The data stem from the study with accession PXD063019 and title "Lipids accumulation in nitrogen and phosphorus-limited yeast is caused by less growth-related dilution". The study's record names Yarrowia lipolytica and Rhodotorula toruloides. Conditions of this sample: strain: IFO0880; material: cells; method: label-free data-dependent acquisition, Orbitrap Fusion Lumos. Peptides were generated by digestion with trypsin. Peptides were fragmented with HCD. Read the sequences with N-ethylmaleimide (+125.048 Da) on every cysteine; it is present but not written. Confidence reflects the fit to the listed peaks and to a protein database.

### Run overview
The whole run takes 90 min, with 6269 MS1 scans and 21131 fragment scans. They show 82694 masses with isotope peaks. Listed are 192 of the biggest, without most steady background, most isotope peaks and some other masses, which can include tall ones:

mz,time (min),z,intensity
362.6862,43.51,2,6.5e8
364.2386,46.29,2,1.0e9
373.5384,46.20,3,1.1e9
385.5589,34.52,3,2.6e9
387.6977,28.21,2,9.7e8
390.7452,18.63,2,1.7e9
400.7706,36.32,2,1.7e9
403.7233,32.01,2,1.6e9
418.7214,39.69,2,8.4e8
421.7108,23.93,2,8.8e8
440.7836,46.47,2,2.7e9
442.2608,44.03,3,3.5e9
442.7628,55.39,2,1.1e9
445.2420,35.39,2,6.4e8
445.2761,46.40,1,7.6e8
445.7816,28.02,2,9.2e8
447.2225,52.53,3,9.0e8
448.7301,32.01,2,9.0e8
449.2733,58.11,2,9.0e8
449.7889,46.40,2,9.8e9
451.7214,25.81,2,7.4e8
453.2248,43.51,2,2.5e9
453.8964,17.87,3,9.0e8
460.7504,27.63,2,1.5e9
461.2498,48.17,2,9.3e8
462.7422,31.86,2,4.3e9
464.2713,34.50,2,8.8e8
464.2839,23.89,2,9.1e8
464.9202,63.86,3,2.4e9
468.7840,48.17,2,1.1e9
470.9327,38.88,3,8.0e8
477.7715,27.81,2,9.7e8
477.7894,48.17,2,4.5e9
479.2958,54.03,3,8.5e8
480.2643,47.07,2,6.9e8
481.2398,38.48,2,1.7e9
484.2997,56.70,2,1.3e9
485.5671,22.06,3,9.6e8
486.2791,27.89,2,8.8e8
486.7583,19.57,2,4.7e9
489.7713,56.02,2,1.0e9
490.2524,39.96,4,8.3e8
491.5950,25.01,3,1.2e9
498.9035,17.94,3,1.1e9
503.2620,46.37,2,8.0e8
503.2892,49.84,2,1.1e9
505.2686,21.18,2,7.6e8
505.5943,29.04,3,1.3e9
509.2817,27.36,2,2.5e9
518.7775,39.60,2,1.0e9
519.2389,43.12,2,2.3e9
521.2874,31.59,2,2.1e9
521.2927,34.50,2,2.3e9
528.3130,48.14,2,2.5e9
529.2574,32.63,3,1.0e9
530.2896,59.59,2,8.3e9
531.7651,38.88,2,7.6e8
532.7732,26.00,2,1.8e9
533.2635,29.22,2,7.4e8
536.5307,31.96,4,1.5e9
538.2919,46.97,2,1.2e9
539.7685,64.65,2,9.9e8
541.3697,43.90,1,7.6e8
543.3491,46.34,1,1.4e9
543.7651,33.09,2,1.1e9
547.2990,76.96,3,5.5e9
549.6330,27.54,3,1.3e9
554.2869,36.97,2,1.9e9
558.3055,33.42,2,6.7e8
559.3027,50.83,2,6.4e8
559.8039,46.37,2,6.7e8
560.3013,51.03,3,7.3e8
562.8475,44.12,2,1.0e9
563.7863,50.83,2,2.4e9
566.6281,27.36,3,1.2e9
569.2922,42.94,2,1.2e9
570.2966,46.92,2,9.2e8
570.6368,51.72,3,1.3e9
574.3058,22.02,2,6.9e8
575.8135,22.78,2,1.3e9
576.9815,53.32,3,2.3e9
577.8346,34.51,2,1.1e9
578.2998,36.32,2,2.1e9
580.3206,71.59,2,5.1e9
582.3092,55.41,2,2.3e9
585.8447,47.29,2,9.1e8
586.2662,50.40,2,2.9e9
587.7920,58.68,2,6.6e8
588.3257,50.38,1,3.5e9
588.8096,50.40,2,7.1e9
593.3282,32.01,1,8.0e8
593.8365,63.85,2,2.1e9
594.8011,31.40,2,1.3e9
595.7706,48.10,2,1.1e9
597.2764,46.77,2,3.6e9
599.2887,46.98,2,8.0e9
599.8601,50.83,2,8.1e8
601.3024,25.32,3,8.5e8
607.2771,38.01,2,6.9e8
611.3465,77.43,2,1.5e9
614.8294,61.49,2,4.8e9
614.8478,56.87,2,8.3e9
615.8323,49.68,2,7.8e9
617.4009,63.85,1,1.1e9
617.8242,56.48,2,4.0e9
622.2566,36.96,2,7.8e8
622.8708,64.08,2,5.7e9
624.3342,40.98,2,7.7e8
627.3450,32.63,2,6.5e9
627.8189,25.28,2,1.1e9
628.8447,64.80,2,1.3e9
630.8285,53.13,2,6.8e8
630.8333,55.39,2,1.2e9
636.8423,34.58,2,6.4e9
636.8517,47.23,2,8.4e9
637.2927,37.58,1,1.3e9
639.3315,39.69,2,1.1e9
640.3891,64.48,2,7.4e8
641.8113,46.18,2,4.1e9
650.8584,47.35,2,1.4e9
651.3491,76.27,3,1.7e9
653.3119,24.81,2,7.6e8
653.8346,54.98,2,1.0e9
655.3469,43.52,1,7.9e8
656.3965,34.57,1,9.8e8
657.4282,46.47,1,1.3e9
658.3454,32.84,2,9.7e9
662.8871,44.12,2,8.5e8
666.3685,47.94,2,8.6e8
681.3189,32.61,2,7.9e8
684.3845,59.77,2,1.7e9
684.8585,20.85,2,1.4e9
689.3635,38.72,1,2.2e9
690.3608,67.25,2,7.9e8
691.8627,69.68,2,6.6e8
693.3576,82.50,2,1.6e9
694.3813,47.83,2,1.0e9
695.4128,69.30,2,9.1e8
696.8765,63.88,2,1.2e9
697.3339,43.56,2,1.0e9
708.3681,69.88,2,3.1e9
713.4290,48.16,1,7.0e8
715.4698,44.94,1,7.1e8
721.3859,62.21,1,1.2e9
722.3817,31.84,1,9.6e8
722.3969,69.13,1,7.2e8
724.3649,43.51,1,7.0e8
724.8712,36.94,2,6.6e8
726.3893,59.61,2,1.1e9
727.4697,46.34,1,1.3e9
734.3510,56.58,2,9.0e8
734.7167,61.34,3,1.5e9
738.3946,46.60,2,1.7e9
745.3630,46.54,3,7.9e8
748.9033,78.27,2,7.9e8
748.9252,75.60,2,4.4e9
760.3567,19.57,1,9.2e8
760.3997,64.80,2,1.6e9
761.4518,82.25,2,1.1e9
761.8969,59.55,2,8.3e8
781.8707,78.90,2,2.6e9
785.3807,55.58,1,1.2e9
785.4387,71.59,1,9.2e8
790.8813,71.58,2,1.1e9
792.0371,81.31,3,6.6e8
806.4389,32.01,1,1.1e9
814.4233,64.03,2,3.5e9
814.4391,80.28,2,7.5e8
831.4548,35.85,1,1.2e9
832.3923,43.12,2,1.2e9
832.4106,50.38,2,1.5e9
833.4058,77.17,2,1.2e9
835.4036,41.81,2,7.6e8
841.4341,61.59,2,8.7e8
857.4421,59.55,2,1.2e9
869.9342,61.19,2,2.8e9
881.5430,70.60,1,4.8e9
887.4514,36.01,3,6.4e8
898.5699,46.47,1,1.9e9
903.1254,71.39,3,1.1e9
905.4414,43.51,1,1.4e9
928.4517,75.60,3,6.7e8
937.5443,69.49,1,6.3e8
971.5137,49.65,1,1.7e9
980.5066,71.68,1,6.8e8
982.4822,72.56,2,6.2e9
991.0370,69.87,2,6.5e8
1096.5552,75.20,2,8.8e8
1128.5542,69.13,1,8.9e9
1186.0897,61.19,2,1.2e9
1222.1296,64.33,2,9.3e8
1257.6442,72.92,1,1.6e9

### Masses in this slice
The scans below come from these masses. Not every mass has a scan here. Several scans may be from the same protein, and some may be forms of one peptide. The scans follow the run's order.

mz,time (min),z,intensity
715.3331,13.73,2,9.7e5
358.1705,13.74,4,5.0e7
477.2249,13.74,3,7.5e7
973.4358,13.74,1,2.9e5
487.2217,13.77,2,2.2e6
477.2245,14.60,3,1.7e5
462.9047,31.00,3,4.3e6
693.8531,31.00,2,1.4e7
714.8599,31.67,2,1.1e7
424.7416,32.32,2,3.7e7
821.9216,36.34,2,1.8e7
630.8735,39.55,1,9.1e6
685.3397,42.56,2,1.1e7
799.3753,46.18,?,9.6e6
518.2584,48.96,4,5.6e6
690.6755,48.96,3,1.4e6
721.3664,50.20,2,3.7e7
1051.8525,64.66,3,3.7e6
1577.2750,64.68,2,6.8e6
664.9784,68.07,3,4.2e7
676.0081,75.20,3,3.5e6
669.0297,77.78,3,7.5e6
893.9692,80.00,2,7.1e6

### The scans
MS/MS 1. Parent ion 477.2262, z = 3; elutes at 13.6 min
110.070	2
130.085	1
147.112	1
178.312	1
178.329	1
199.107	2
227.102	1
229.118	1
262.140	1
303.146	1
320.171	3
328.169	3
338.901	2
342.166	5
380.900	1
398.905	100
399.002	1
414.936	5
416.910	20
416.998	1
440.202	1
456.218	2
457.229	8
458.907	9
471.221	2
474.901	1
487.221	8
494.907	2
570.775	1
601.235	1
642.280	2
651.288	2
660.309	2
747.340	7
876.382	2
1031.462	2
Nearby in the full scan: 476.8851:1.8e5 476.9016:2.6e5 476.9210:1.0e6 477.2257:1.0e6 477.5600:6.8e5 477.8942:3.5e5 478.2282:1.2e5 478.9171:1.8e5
Shortlist: {"YRHPESGFGHDK": "very strong, 99%"}
Fragment annotation:
ion	m/z
imm. H	110.070
y_1-NH3	130.085
y_1	147.112
b_3^2	229.118
y_2	262.140
b_2-NH3	303.146
b_2	320.171
b_5^2	342.166
b_3-NH3	440.202
y_4	456.218
b_3	457.229
parent-H2O^3	471.221
y_9^2	487.221
b_11^2	642.280
y_6	660.309
y_7	747.340
y_8	876.382
b_9	1031.462

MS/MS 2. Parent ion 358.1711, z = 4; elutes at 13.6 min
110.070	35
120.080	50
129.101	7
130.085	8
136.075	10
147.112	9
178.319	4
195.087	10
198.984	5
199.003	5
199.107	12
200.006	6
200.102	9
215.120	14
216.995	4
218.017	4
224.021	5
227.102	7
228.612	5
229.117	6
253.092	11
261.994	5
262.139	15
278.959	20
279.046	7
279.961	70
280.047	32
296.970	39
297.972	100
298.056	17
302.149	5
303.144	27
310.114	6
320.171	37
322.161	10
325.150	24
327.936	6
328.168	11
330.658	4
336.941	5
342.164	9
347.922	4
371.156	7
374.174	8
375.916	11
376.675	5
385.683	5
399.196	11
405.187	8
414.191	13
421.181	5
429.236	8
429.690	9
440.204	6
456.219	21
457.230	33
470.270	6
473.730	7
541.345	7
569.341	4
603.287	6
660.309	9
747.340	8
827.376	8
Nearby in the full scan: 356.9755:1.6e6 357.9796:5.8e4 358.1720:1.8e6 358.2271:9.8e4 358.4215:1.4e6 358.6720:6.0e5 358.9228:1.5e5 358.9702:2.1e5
Same neutral mass as scan 1, in a different charge state and at about the same time. Shared peaks include that scan's b_3, b_3^2, b_5^2, y_1, y_2, y_4, y_6 and y_7.
Shortlist: {"YRHPESGFGHDK": "very strong, 99%"}
Fragment annotation:
ion	m/z
imm. H	110.070
imm. F	120.080
y_1-H2O	129.101
y_1-NH3	130.085
imm. Y	136.075
y_1	147.112
internal GH	195.087
internal PE-CO	199.107
y_3^2	200.102
internal PE	227.102
y_4^2	228.612
b_3^2	229.117
internal HD	253.092
y_2	262.139
y_5^2	302.149
b_2-NH3	303.144
internal GHD	310.114
b_2	320.171
y_9^3	325.150
y_6^2	330.658
b_5^2	342.164
internal PESG	371.156
y_7^2	374.174
b_6-H2O^2	376.675
b_6^2	385.683
y_3	399.196
b_7-H2O^2	405.187
b_7^2	414.191
a_3	429.236
y_8-H2O^2	429.690
b_3-NH3	440.204
y_4	456.219
b_3	457.230
y_5	603.287
y_6	660.309
y_7	747.340
b_7	827.376

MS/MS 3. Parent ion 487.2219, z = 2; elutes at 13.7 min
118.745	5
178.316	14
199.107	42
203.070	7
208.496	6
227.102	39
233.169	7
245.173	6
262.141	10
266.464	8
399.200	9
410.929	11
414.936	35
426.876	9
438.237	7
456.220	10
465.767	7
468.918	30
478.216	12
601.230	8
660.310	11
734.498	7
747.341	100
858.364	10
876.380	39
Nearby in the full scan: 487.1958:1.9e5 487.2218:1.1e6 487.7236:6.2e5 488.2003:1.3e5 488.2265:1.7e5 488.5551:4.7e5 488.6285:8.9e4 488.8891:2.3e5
Against scan 2, this peptide measures about 456.23 Da lighter. The two peak together, so the shorter may have broken off the longer in the ion source. The peaks in common include that scan's y_2, y_3, y_4, y_6 and y_7.
Shortlist: {"PESGFGHDK": "very strong, 99%"}
Fragment annotation:
ion	m/z
a_2	199.107
b_2	227.102
y_2	262.141
y_3	399.200
y_4	456.220
parent-H2O^2	478.216
y_6	660.310
y_7	747.341
y_8-H2O	858.364
y_8	876.380

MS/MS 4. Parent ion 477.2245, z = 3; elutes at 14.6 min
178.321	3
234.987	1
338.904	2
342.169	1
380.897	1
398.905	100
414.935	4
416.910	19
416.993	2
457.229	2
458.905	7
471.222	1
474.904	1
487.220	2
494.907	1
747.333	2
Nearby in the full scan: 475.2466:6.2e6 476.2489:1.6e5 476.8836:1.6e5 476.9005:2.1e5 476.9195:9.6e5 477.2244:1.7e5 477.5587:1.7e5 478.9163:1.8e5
Same neutral mass as scan 2, at another charge. The peaks in common include that scan's b_3, b_5^2 and y_7.
Shortlist: {"YRHPESGFGHDK": "weak, 60%"}
Fragment annotation:
ion	m/z
b_5^2	342.169
b_3	457.229
parent-H2O^3	471.222
y_9^2	487.220
y_7	747.333

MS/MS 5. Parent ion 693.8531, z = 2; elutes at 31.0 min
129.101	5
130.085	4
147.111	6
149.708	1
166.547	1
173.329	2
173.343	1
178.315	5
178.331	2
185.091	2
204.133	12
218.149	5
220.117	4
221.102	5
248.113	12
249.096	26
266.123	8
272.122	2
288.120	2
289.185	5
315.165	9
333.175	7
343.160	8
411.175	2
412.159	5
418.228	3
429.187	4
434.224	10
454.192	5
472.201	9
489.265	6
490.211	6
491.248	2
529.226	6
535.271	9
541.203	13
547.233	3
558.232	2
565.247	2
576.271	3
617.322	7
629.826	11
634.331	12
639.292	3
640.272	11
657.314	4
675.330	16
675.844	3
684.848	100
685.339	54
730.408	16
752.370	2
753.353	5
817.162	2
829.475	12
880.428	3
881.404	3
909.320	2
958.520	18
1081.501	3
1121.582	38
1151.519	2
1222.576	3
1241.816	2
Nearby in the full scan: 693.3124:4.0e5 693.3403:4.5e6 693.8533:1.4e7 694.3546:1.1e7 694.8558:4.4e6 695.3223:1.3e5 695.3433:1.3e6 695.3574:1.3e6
Shortlist: {"QHYEVLQAEAAK": "very strong, 99%"}
Fragment annotation:
ion	m/z
y_1-H2O	129.101
y_1-NH3	130.085
y_1	147.111
y_2	218.149
b_2-H2O	248.113
b_2-NH3	249.096
b_2	266.123
internal AEA	272.122
y_3	289.185
internal AEAA	343.160
b_3-H2O	411.175
b_3-NH3	412.159
y_4	418.228
b_3	429.187
y_5	489.265
b_4-NH3	541.203
b_4	558.232
b_10-H2O^2	576.271
y_6	617.322
y_11^2	629.826
b_5-H2O	639.292
b_5-NH3	640.272
parent-H2O^2	684.848
parent-NH3^2	685.339
y_7	730.408
b_6-H2O	752.370
b_6-NH3	753.353
y_8	829.475
b_7-H2O	880.428
b_7-NH3	881.404
y_9	958.520
b_9-NH3	1081.501
y_10	1121.582
b_11-H2O	1222.576

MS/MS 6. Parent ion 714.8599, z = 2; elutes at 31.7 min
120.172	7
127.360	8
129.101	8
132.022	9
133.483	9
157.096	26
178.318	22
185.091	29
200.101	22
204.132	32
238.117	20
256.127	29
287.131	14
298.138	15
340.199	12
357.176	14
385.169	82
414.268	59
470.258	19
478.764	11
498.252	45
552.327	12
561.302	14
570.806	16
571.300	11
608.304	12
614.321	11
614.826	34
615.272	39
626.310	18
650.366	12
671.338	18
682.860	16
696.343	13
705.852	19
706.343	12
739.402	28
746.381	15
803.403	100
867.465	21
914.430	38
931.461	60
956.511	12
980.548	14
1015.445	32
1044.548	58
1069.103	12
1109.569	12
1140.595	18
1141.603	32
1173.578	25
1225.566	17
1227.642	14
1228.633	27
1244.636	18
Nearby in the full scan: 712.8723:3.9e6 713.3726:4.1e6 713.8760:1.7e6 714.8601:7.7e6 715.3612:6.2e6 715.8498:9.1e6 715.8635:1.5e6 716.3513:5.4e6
Shortlist: {"SPAELQGGQM[Oxidation]PIGK": "very strong, 99%"}
Fragment annotation:
ion	m/z
y_1-H2O	129.101
a_2	157.096
b_2	185.091
y_2	204.132
b_3-H2O	238.117
b_3	256.127
internal PAE	298.138
a_4	357.176
b_4	385.169
y_4	414.268
a_5	470.258
b_5	498.252
y_5	561.302
b_6-H2O	608.304
b_6	626.310
y_13^2	671.338
parent-CH4SO^2	682.860
parent-H2O^2	705.852
parent-NH3^2	706.343
y_8-CH4SO	739.402
y_7	746.381
y_8	803.403
y_9-CH4SO	867.465
y_9-NH3	914.430
y_9	931.461
y_10-CH4SO	980.548
b_10	1015.445
y_10	1044.548
y_11	1173.578

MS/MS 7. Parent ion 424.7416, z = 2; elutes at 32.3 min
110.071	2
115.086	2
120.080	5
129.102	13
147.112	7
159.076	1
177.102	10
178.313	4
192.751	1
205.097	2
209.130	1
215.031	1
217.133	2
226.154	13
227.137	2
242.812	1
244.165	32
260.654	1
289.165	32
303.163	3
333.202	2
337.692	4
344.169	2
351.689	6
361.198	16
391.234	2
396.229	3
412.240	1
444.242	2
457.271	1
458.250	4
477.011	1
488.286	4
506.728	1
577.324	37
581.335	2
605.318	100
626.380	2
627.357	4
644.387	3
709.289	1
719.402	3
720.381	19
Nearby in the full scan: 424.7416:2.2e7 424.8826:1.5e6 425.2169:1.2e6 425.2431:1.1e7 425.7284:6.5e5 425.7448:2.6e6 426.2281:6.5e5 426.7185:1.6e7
Shortlist: {"GFRPFPK": "very strong, 99%"}
Fragment annotation:
ion	m/z
imm. F	120.080
y_1-H2O	129.102
y_1	147.112
a_2	177.102
b_2	205.097
y_2-H2O	226.154
y_2-NH3	227.137
y_2	244.165
b_5^2	303.163
a_3	333.202
b_3-NH3	344.169
b_6^2	351.689
b_3	361.198
y_3	391.234
y_6^2	396.229
b_4	458.250
y_4	488.286
a_5	577.324
b_5	605.318
y_5-NH3	627.357
y_5	644.387

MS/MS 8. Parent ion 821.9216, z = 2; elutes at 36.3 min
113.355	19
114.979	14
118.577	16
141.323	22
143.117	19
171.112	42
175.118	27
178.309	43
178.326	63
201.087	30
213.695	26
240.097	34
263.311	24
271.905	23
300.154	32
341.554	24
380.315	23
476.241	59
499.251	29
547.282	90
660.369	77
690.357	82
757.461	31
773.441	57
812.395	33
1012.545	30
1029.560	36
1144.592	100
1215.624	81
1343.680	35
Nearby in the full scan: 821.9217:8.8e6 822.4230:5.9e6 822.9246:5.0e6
Shortlist: {"VAEQADQQLLANSQK": "very strong, 99%"}
Fragment annotation:
ion	m/z
a_2	143.117
b_2	171.112
internal AE	201.087
b_3	300.154
y_4	476.241
b_5	499.251
y_5	547.282
y_6	660.369
y_7	773.441
y_9-NH3	1012.545
y_9	1029.560
y_10	1144.592
y_11	1215.624
y_12	1343.680

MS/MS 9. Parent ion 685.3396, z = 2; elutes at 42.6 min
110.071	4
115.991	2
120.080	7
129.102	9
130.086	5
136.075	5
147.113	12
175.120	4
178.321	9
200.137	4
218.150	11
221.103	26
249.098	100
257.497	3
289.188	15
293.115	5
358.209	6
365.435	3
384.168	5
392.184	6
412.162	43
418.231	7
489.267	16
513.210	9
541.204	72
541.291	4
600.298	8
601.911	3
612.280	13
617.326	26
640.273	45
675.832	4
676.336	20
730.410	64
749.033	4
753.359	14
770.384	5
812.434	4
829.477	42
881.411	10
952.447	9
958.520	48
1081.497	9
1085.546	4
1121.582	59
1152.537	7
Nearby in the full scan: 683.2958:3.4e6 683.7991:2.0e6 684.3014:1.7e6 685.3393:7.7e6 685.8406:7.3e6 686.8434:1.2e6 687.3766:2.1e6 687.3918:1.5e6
Against scan 5, this peptide measures about 17.03 Da lighter. Recurring here: scan 5's y_3, y_4, y_5, y_6, y_7, y_8, y_9 and y_10. Shifted by that mass: that scan's b_2 to 249.098, b_3 to 412.162, b_4 to 541.204.
Shortlist: {"[Gln->pyro-Glu]-QHYEVLQAEAAK": "very strong, 99%"}
Fragment annotation:
ion	m/z
imm. H	110.071
y_1-H2O	129.102
y_1-NH3	130.086
imm. Y	136.075
y_1	147.113
y_2-H2O	200.137
y_2	218.150
a_2	221.103
b_2	249.098
y_3	289.188
internal YE	293.115
a_3	384.168
internal YEV	392.184
b_3	412.162
y_4	418.231
y_5	489.267
a_4	513.210
b_4	541.204
y_6-NH3	600.298
a_5	612.280
y_6	617.326
b_5	640.273
parent-H2O^2	676.336
y_7	730.410
b_6	753.359
y_8	829.477
b_7	881.411
b_8	952.447
y_9	958.520
b_9	1081.497
y_10	1121.582
b_10	1152.537

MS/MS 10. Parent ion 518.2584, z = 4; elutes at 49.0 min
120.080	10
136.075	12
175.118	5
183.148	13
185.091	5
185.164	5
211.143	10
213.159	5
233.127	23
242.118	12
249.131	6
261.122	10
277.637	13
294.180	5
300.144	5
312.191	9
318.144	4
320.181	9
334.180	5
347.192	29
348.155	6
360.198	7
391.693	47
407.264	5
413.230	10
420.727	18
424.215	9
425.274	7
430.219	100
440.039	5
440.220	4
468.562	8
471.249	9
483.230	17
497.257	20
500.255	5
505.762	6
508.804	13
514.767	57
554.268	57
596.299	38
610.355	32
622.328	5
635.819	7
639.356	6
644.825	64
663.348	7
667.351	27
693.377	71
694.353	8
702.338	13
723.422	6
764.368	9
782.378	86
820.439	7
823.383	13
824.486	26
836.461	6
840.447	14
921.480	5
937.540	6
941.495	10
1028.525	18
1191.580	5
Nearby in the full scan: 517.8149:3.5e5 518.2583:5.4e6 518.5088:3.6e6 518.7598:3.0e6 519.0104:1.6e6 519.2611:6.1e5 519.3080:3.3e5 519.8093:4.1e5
Shortlist: {"PRNDALDPYSTFPVHQGR": "very strong, 99%"}
Fragment annotation:
ion	m/z
imm. F	120.080
imm. Y	136.075
y_1	175.118
internal PY-CO	233.127
b_4^2	242.118
y_4^2	249.131
internal PY	261.122
b_5^2	277.637
b_6^2	334.180
y_6^2	347.192
internal PYS	348.155
y_3	360.198
b_7^2	391.693
y_7^2	420.727
y_11^3	430.219
b_8^2	440.220
y_12^3	468.562
y_8^2	471.249
b_4	483.230
y_4	497.257
y_9-H2O^2	505.762
y_9^2	514.767
b_5	554.268
y_10^2	596.299
y_11-H2O^2	635.819
a_6	639.356
y_11^2	644.825
b_6	667.351
y_6	693.377
y_12^2	702.338
b_7-H2O	764.368
b_7	782.378
y_7	840.447
y_8	941.495
y_9	1028.525
y_10	1191.580

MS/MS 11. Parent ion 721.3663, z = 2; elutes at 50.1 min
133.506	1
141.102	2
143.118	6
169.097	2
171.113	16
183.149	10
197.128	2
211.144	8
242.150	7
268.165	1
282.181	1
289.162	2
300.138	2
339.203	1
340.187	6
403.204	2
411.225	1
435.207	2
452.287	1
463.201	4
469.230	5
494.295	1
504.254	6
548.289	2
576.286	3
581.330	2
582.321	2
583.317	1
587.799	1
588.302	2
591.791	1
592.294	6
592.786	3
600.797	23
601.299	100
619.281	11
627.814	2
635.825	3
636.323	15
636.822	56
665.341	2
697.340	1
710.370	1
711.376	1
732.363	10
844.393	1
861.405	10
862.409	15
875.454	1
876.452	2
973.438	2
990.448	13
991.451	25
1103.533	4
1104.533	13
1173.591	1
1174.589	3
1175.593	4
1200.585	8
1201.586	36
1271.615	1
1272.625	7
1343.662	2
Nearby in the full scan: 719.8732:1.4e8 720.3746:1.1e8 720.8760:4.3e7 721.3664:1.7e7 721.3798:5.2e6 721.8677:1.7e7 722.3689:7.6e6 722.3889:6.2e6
Shortlist: {"VAAPLEEIDTNGGR": "very strong, 99%"}
Fragment annotation:
ion	m/z
a_2	143.118
b_2	171.113
b_3	242.150
internal APL	282.181
y_3	289.162
b_4	339.203
internal PLE	340.187
y_4	403.204
internal APLE	411.225
b_5	452.287
internal PLEE	469.230
y_5	504.254
b_6	581.330
y_11-H2O^2	591.791
y_11^2	600.797
y_6	619.281
internal PLEEID	697.340
b_7	710.370
y_7	732.363
y_8	861.405
y_9	990.448
y_10	1103.533
y_11	1200.585
y_12	1271.615

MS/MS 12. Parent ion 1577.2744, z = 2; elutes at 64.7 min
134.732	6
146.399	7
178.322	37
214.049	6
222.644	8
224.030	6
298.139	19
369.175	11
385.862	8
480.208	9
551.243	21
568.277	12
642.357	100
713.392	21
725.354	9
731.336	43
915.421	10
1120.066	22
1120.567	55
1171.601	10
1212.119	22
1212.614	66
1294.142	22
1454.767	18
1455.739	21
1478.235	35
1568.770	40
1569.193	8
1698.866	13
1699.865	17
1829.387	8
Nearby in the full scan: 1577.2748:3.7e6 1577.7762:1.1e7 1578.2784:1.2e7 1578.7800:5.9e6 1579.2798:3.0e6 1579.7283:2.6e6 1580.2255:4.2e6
Shortlist: {"QAPEAAYPSPPSTSAPFPSVSATQAAPPATTR": "strong, 90%"}
Fragment annotation:
ion	m/z
internal APE	298.139
internal APEA	369.175
b_5-NH3	480.208
b_6-NH3	551.243
b_6	568.277
y_6	642.357
y_7	713.392
b_7	731.336
b_9	915.421
y_23^2	1120.066
y_23^2 iso1	1120.567
y_12	1171.601
y_25^2	1212.119
y_15	1454.767
parent-NH3^2	1568.770
y_17	1698.866
y_17 iso1	1699.865

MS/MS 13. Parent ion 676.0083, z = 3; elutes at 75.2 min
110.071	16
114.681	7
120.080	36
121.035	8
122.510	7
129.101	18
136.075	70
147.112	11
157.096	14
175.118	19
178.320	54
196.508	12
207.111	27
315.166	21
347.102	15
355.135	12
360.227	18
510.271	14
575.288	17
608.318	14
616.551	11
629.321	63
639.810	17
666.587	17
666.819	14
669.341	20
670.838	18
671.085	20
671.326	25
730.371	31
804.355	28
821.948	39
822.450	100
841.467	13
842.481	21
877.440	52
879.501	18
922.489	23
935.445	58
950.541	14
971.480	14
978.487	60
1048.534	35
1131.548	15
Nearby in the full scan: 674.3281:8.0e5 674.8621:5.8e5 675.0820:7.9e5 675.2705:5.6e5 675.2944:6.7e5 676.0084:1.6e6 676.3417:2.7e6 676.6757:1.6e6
Shortlist: {"KDGEQYTLITFTPDLER": "strong, 90%"}
Fragment annotation:
ion	m/z
imm. F	120.080
imm. Y	136.075
y_1	175.118
y_5^2	315.166
b_10^2	575.288
y_5	629.321
y_6	730.371
b_7-H2O	804.355
y_7	877.440
b_8	935.445
y_8	978.487
b_9	1048.534

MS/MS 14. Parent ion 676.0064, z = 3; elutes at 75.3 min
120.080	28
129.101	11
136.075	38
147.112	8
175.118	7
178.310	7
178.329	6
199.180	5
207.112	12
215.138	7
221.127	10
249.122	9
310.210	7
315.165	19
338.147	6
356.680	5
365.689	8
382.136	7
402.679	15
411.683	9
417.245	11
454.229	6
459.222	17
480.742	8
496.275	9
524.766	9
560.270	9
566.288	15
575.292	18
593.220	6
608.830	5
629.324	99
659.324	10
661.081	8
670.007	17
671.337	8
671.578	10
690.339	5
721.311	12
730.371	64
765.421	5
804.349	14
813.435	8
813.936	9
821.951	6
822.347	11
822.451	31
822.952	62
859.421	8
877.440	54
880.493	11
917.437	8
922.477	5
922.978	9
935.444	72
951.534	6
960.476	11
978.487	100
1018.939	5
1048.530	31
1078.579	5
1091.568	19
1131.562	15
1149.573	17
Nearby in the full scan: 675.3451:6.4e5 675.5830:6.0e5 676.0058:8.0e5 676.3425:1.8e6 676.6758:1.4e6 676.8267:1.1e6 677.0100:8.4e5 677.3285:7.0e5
Same precursor as scan 13 and at about the same time. Recurring here: that scan's b_9, b_10^2, y_1, y_5, y_5^2, y_6, y_7 and y_8.
Shortlist: {"KDGEQYTLITFTPDLER": "very strong, 99%"}
Fragment annotation:
ion	m/z
imm. F	120.080
imm. Y	136.075
y_1	175.118
internal TL	215.138
internal TF-CO	221.127
internal TF	249.122
y_5^2	315.165
y_6-H2O^2	356.680
y_6^2	365.689
b_7-H2O^2	402.679
b_7^2	411.683
y_3	417.245
b_8-H2O^2	459.222
y_8-H2O^2	480.742
b_9^2	524.766
b_10-H2O^2	566.288
b_10^2	575.292
y_5	629.324
parent-H2O^3	670.007
b_12-H2O^2	690.339
b_6	721.311
y_6	730.371
b_7-H2O	804.349
y_7-H2O	859.421
y_7	877.440
b_8-H2O	917.437
b_8	935.444
y_8-H2O	960.476
y_8	978.487
b_9	1048.530
y_9	1091.568
b_10-H2O	1131.562
b_10	1149.573

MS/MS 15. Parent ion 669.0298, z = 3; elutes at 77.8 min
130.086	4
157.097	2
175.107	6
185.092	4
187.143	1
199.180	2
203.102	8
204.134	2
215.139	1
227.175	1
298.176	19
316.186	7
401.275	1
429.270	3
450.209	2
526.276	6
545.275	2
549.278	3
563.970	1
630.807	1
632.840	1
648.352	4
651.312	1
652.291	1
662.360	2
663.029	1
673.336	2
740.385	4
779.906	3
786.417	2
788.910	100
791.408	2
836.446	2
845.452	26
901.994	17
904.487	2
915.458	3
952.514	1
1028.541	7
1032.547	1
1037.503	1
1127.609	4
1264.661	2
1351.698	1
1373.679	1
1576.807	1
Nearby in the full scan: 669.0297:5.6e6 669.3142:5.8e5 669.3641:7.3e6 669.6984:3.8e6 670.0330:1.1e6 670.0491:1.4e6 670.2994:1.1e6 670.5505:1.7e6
Shortlist: {"TTILPGASHVLEIQCLGK": "very strong, 99%"}
Fragment annotation:
ion	m/z
y_1-NH3	130.086
a_2	175.107
b_2-H2O	185.092
internal TI-CO	187.143
internal IL-CO	199.180
b_2	203.102
y_2	204.134
internal TI	215.139
internal IL	227.175
b_3-H2O	298.176
b_3	316.186
a_4	401.275
b_4	429.270
internal PGASH	450.209
y_4	545.275
internal PGASHV	549.278
y_15^3	563.970
y_10^2	632.840
parent-H2O^3	663.029
y_5	673.336
y_13^2	740.385
y_14-H2O^2	779.906
y_6	786.417
y_14^2	788.910
y_15-H2O^2	836.446
y_15^2	845.452
y_16^2	901.994
y_7	915.458
y_17^2	952.514
y_8	1028.541
y_9	1127.609
y_10	1264.661
y_11	1351.698
y_14	1576.807

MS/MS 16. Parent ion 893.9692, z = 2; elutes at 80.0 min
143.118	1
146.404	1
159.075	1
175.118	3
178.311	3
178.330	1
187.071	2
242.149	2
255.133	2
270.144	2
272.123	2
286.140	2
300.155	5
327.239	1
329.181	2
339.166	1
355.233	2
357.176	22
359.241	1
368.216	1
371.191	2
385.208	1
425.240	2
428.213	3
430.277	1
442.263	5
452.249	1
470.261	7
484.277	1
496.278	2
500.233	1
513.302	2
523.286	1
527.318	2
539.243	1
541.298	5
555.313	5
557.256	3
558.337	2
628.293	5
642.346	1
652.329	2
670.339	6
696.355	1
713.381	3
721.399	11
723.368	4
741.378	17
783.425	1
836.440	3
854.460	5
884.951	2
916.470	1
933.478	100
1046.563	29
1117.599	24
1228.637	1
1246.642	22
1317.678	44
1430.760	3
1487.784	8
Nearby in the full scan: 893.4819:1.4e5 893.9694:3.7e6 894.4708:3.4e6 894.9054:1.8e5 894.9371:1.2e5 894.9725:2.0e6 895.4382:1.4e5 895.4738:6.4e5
Shortlist: {"DAIGIAEALPDYQAAIR": "very strong, 99%"}
Fragment annotation:
ion	m/z
a_2	159.075
y_1	175.118
b_2	187.071
internal AIG	242.149
internal AEA	272.123
b_3	300.155
a_4	329.181
b_4-H2O	339.166
internal AIGI	355.233
b_4	357.176
y_3	359.241
internal GIAE	371.191
internal IAEA	385.208
y_4	430.277
a_5	442.263
b_5-H2O	452.249
b_5	470.261
a_6	513.302
b_6-H2O	523.286
b_6	541.298
y_5	558.337
a_7	642.346
b_7-H2O	652.329
b_7	670.339
a_8	713.381
y_6	721.399
b_8-H2O	723.368
b_8	741.378
b_9	854.460
y_8	933.478
y_9	1046.563
y_10	1117.599
y_11-H2O	1228.637
y_11	1246.642
y_12	1317.678
y_13	1430.760
y_14	1487.784

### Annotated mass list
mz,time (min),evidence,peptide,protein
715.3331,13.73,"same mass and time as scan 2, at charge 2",YRHPESGFGHDK,HAD-like domain-containing protein (A0A0K3CV83)
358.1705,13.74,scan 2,YRHPESGFGHDK,HAD-like domain-containing protein (A0A0K3CV83)
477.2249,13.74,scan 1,YRHPESGFGHDK,HAD-like domain-containing protein (A0A0K3CV83)
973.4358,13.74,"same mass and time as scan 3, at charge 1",PESGFGHDK,HAD-like domain-containing protein (A0A0K3CV83)
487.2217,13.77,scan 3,PESGFGHDK,HAD-like domain-containing protein (A0A0K3CV83)
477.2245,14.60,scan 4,YRHPESGFGHDK (uncertain),"HAD-like domain-containing protein (A0A0K3CV83), if the peptide is right"
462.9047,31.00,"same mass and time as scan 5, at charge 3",QHYEVLQAEAAK,Cytoplasmic dynein light intermediate chain 1 (A0A511KP77)
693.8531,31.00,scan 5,QHYEVLQAEAAK,Cytoplasmic dynein light intermediate chain 1 (A0A511KP77)
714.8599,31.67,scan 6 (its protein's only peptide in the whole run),SPAELQGGQM[Oxidation]PIGK,Histone H2A (A0A061B3Q8) (rests on one peptide)
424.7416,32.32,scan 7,GFRPFPK,DNA topoisomerase 2 (A0A0K3CE66)
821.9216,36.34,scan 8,VAEQADQQLLANSQK,a variant or close relative of Cytoplasmic dynein light intermediate chain 1 (A0A511KP77)
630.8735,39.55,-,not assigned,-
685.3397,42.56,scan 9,[Gln->pyro-Glu]-QHYEVLQAEAAK,Cytoplasmic dynein light intermediate chain 1 (A0A511KP77)
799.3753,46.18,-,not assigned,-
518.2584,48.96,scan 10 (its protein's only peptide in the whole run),PRNDALDPYSTFPVHQGR,Proteasome subunit beta (A0A0K3CDR9) (rests on one peptide)
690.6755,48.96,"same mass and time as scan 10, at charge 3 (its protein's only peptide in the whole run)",PRNDALDPYSTFPVHQGR,Proteasome subunit beta (A0A0K3CDR9) (rests on one peptide)
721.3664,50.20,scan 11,VAAPLEEIDTNGGR,DNA topoisomerase 2 (A0A0K3CE66)
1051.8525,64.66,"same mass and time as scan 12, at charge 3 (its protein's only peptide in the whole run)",QAPEAAYPSPPSTSAPFPSVSATQAAPPATTR,non-specific serine/threonine protein kinase (A0A0K3CNL3) (rests on one peptide)
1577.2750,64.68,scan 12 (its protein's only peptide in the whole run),QAPEAAYPSPPSTSAPFPSVSATQAAPPATTR,non-specific serine/threonine protein kinase (A0A0K3CNL3) (rests on one peptide)
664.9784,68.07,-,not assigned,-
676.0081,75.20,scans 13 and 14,KDGEQYTLITFTPDLER,DNA topoisomerase 2 (A0A0K3CE66)
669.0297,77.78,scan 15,TTILPGASHVLEIQCLGK,Transport protein particle complex subunit (A0A0K3CC45)
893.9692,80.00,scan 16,DAIGIAEALPDYQAAIR,Transport protein particle complex subunit (A0A0K3CC45)

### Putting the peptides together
- Scans 1, 2 and 3: 2 peptides of HAD-like domain-containing protein (FGENESH: predicted gene_16.98, A0A0K3CV83). These scans cover residues 151-162 of its 250 residues. Scan 4 may belong here too.
- Scans 5, 8 and 9: 2 peptides of Cytoplasmic dynein light intermediate chain 1 (Rt10032_c19g6194, A0A511KP77) or of its close relatives.
- Scans 7, 11, 13 and 14: 3 peptides of DNA topoisomerase 2 (FGENESH: predicted gene_6.11, A0A0K3CE66). These scans cover residues 85-98, 317-333 and 1212-1218 of its 1591 residues.
- Scans 15 and 16: 2 peptides of Transport protein particle complex subunit (FGENESH: predicted gene_3.504, A0A0K3CC45). These scans cover residues 692-708 and 1043-1060 of its 1432 residues.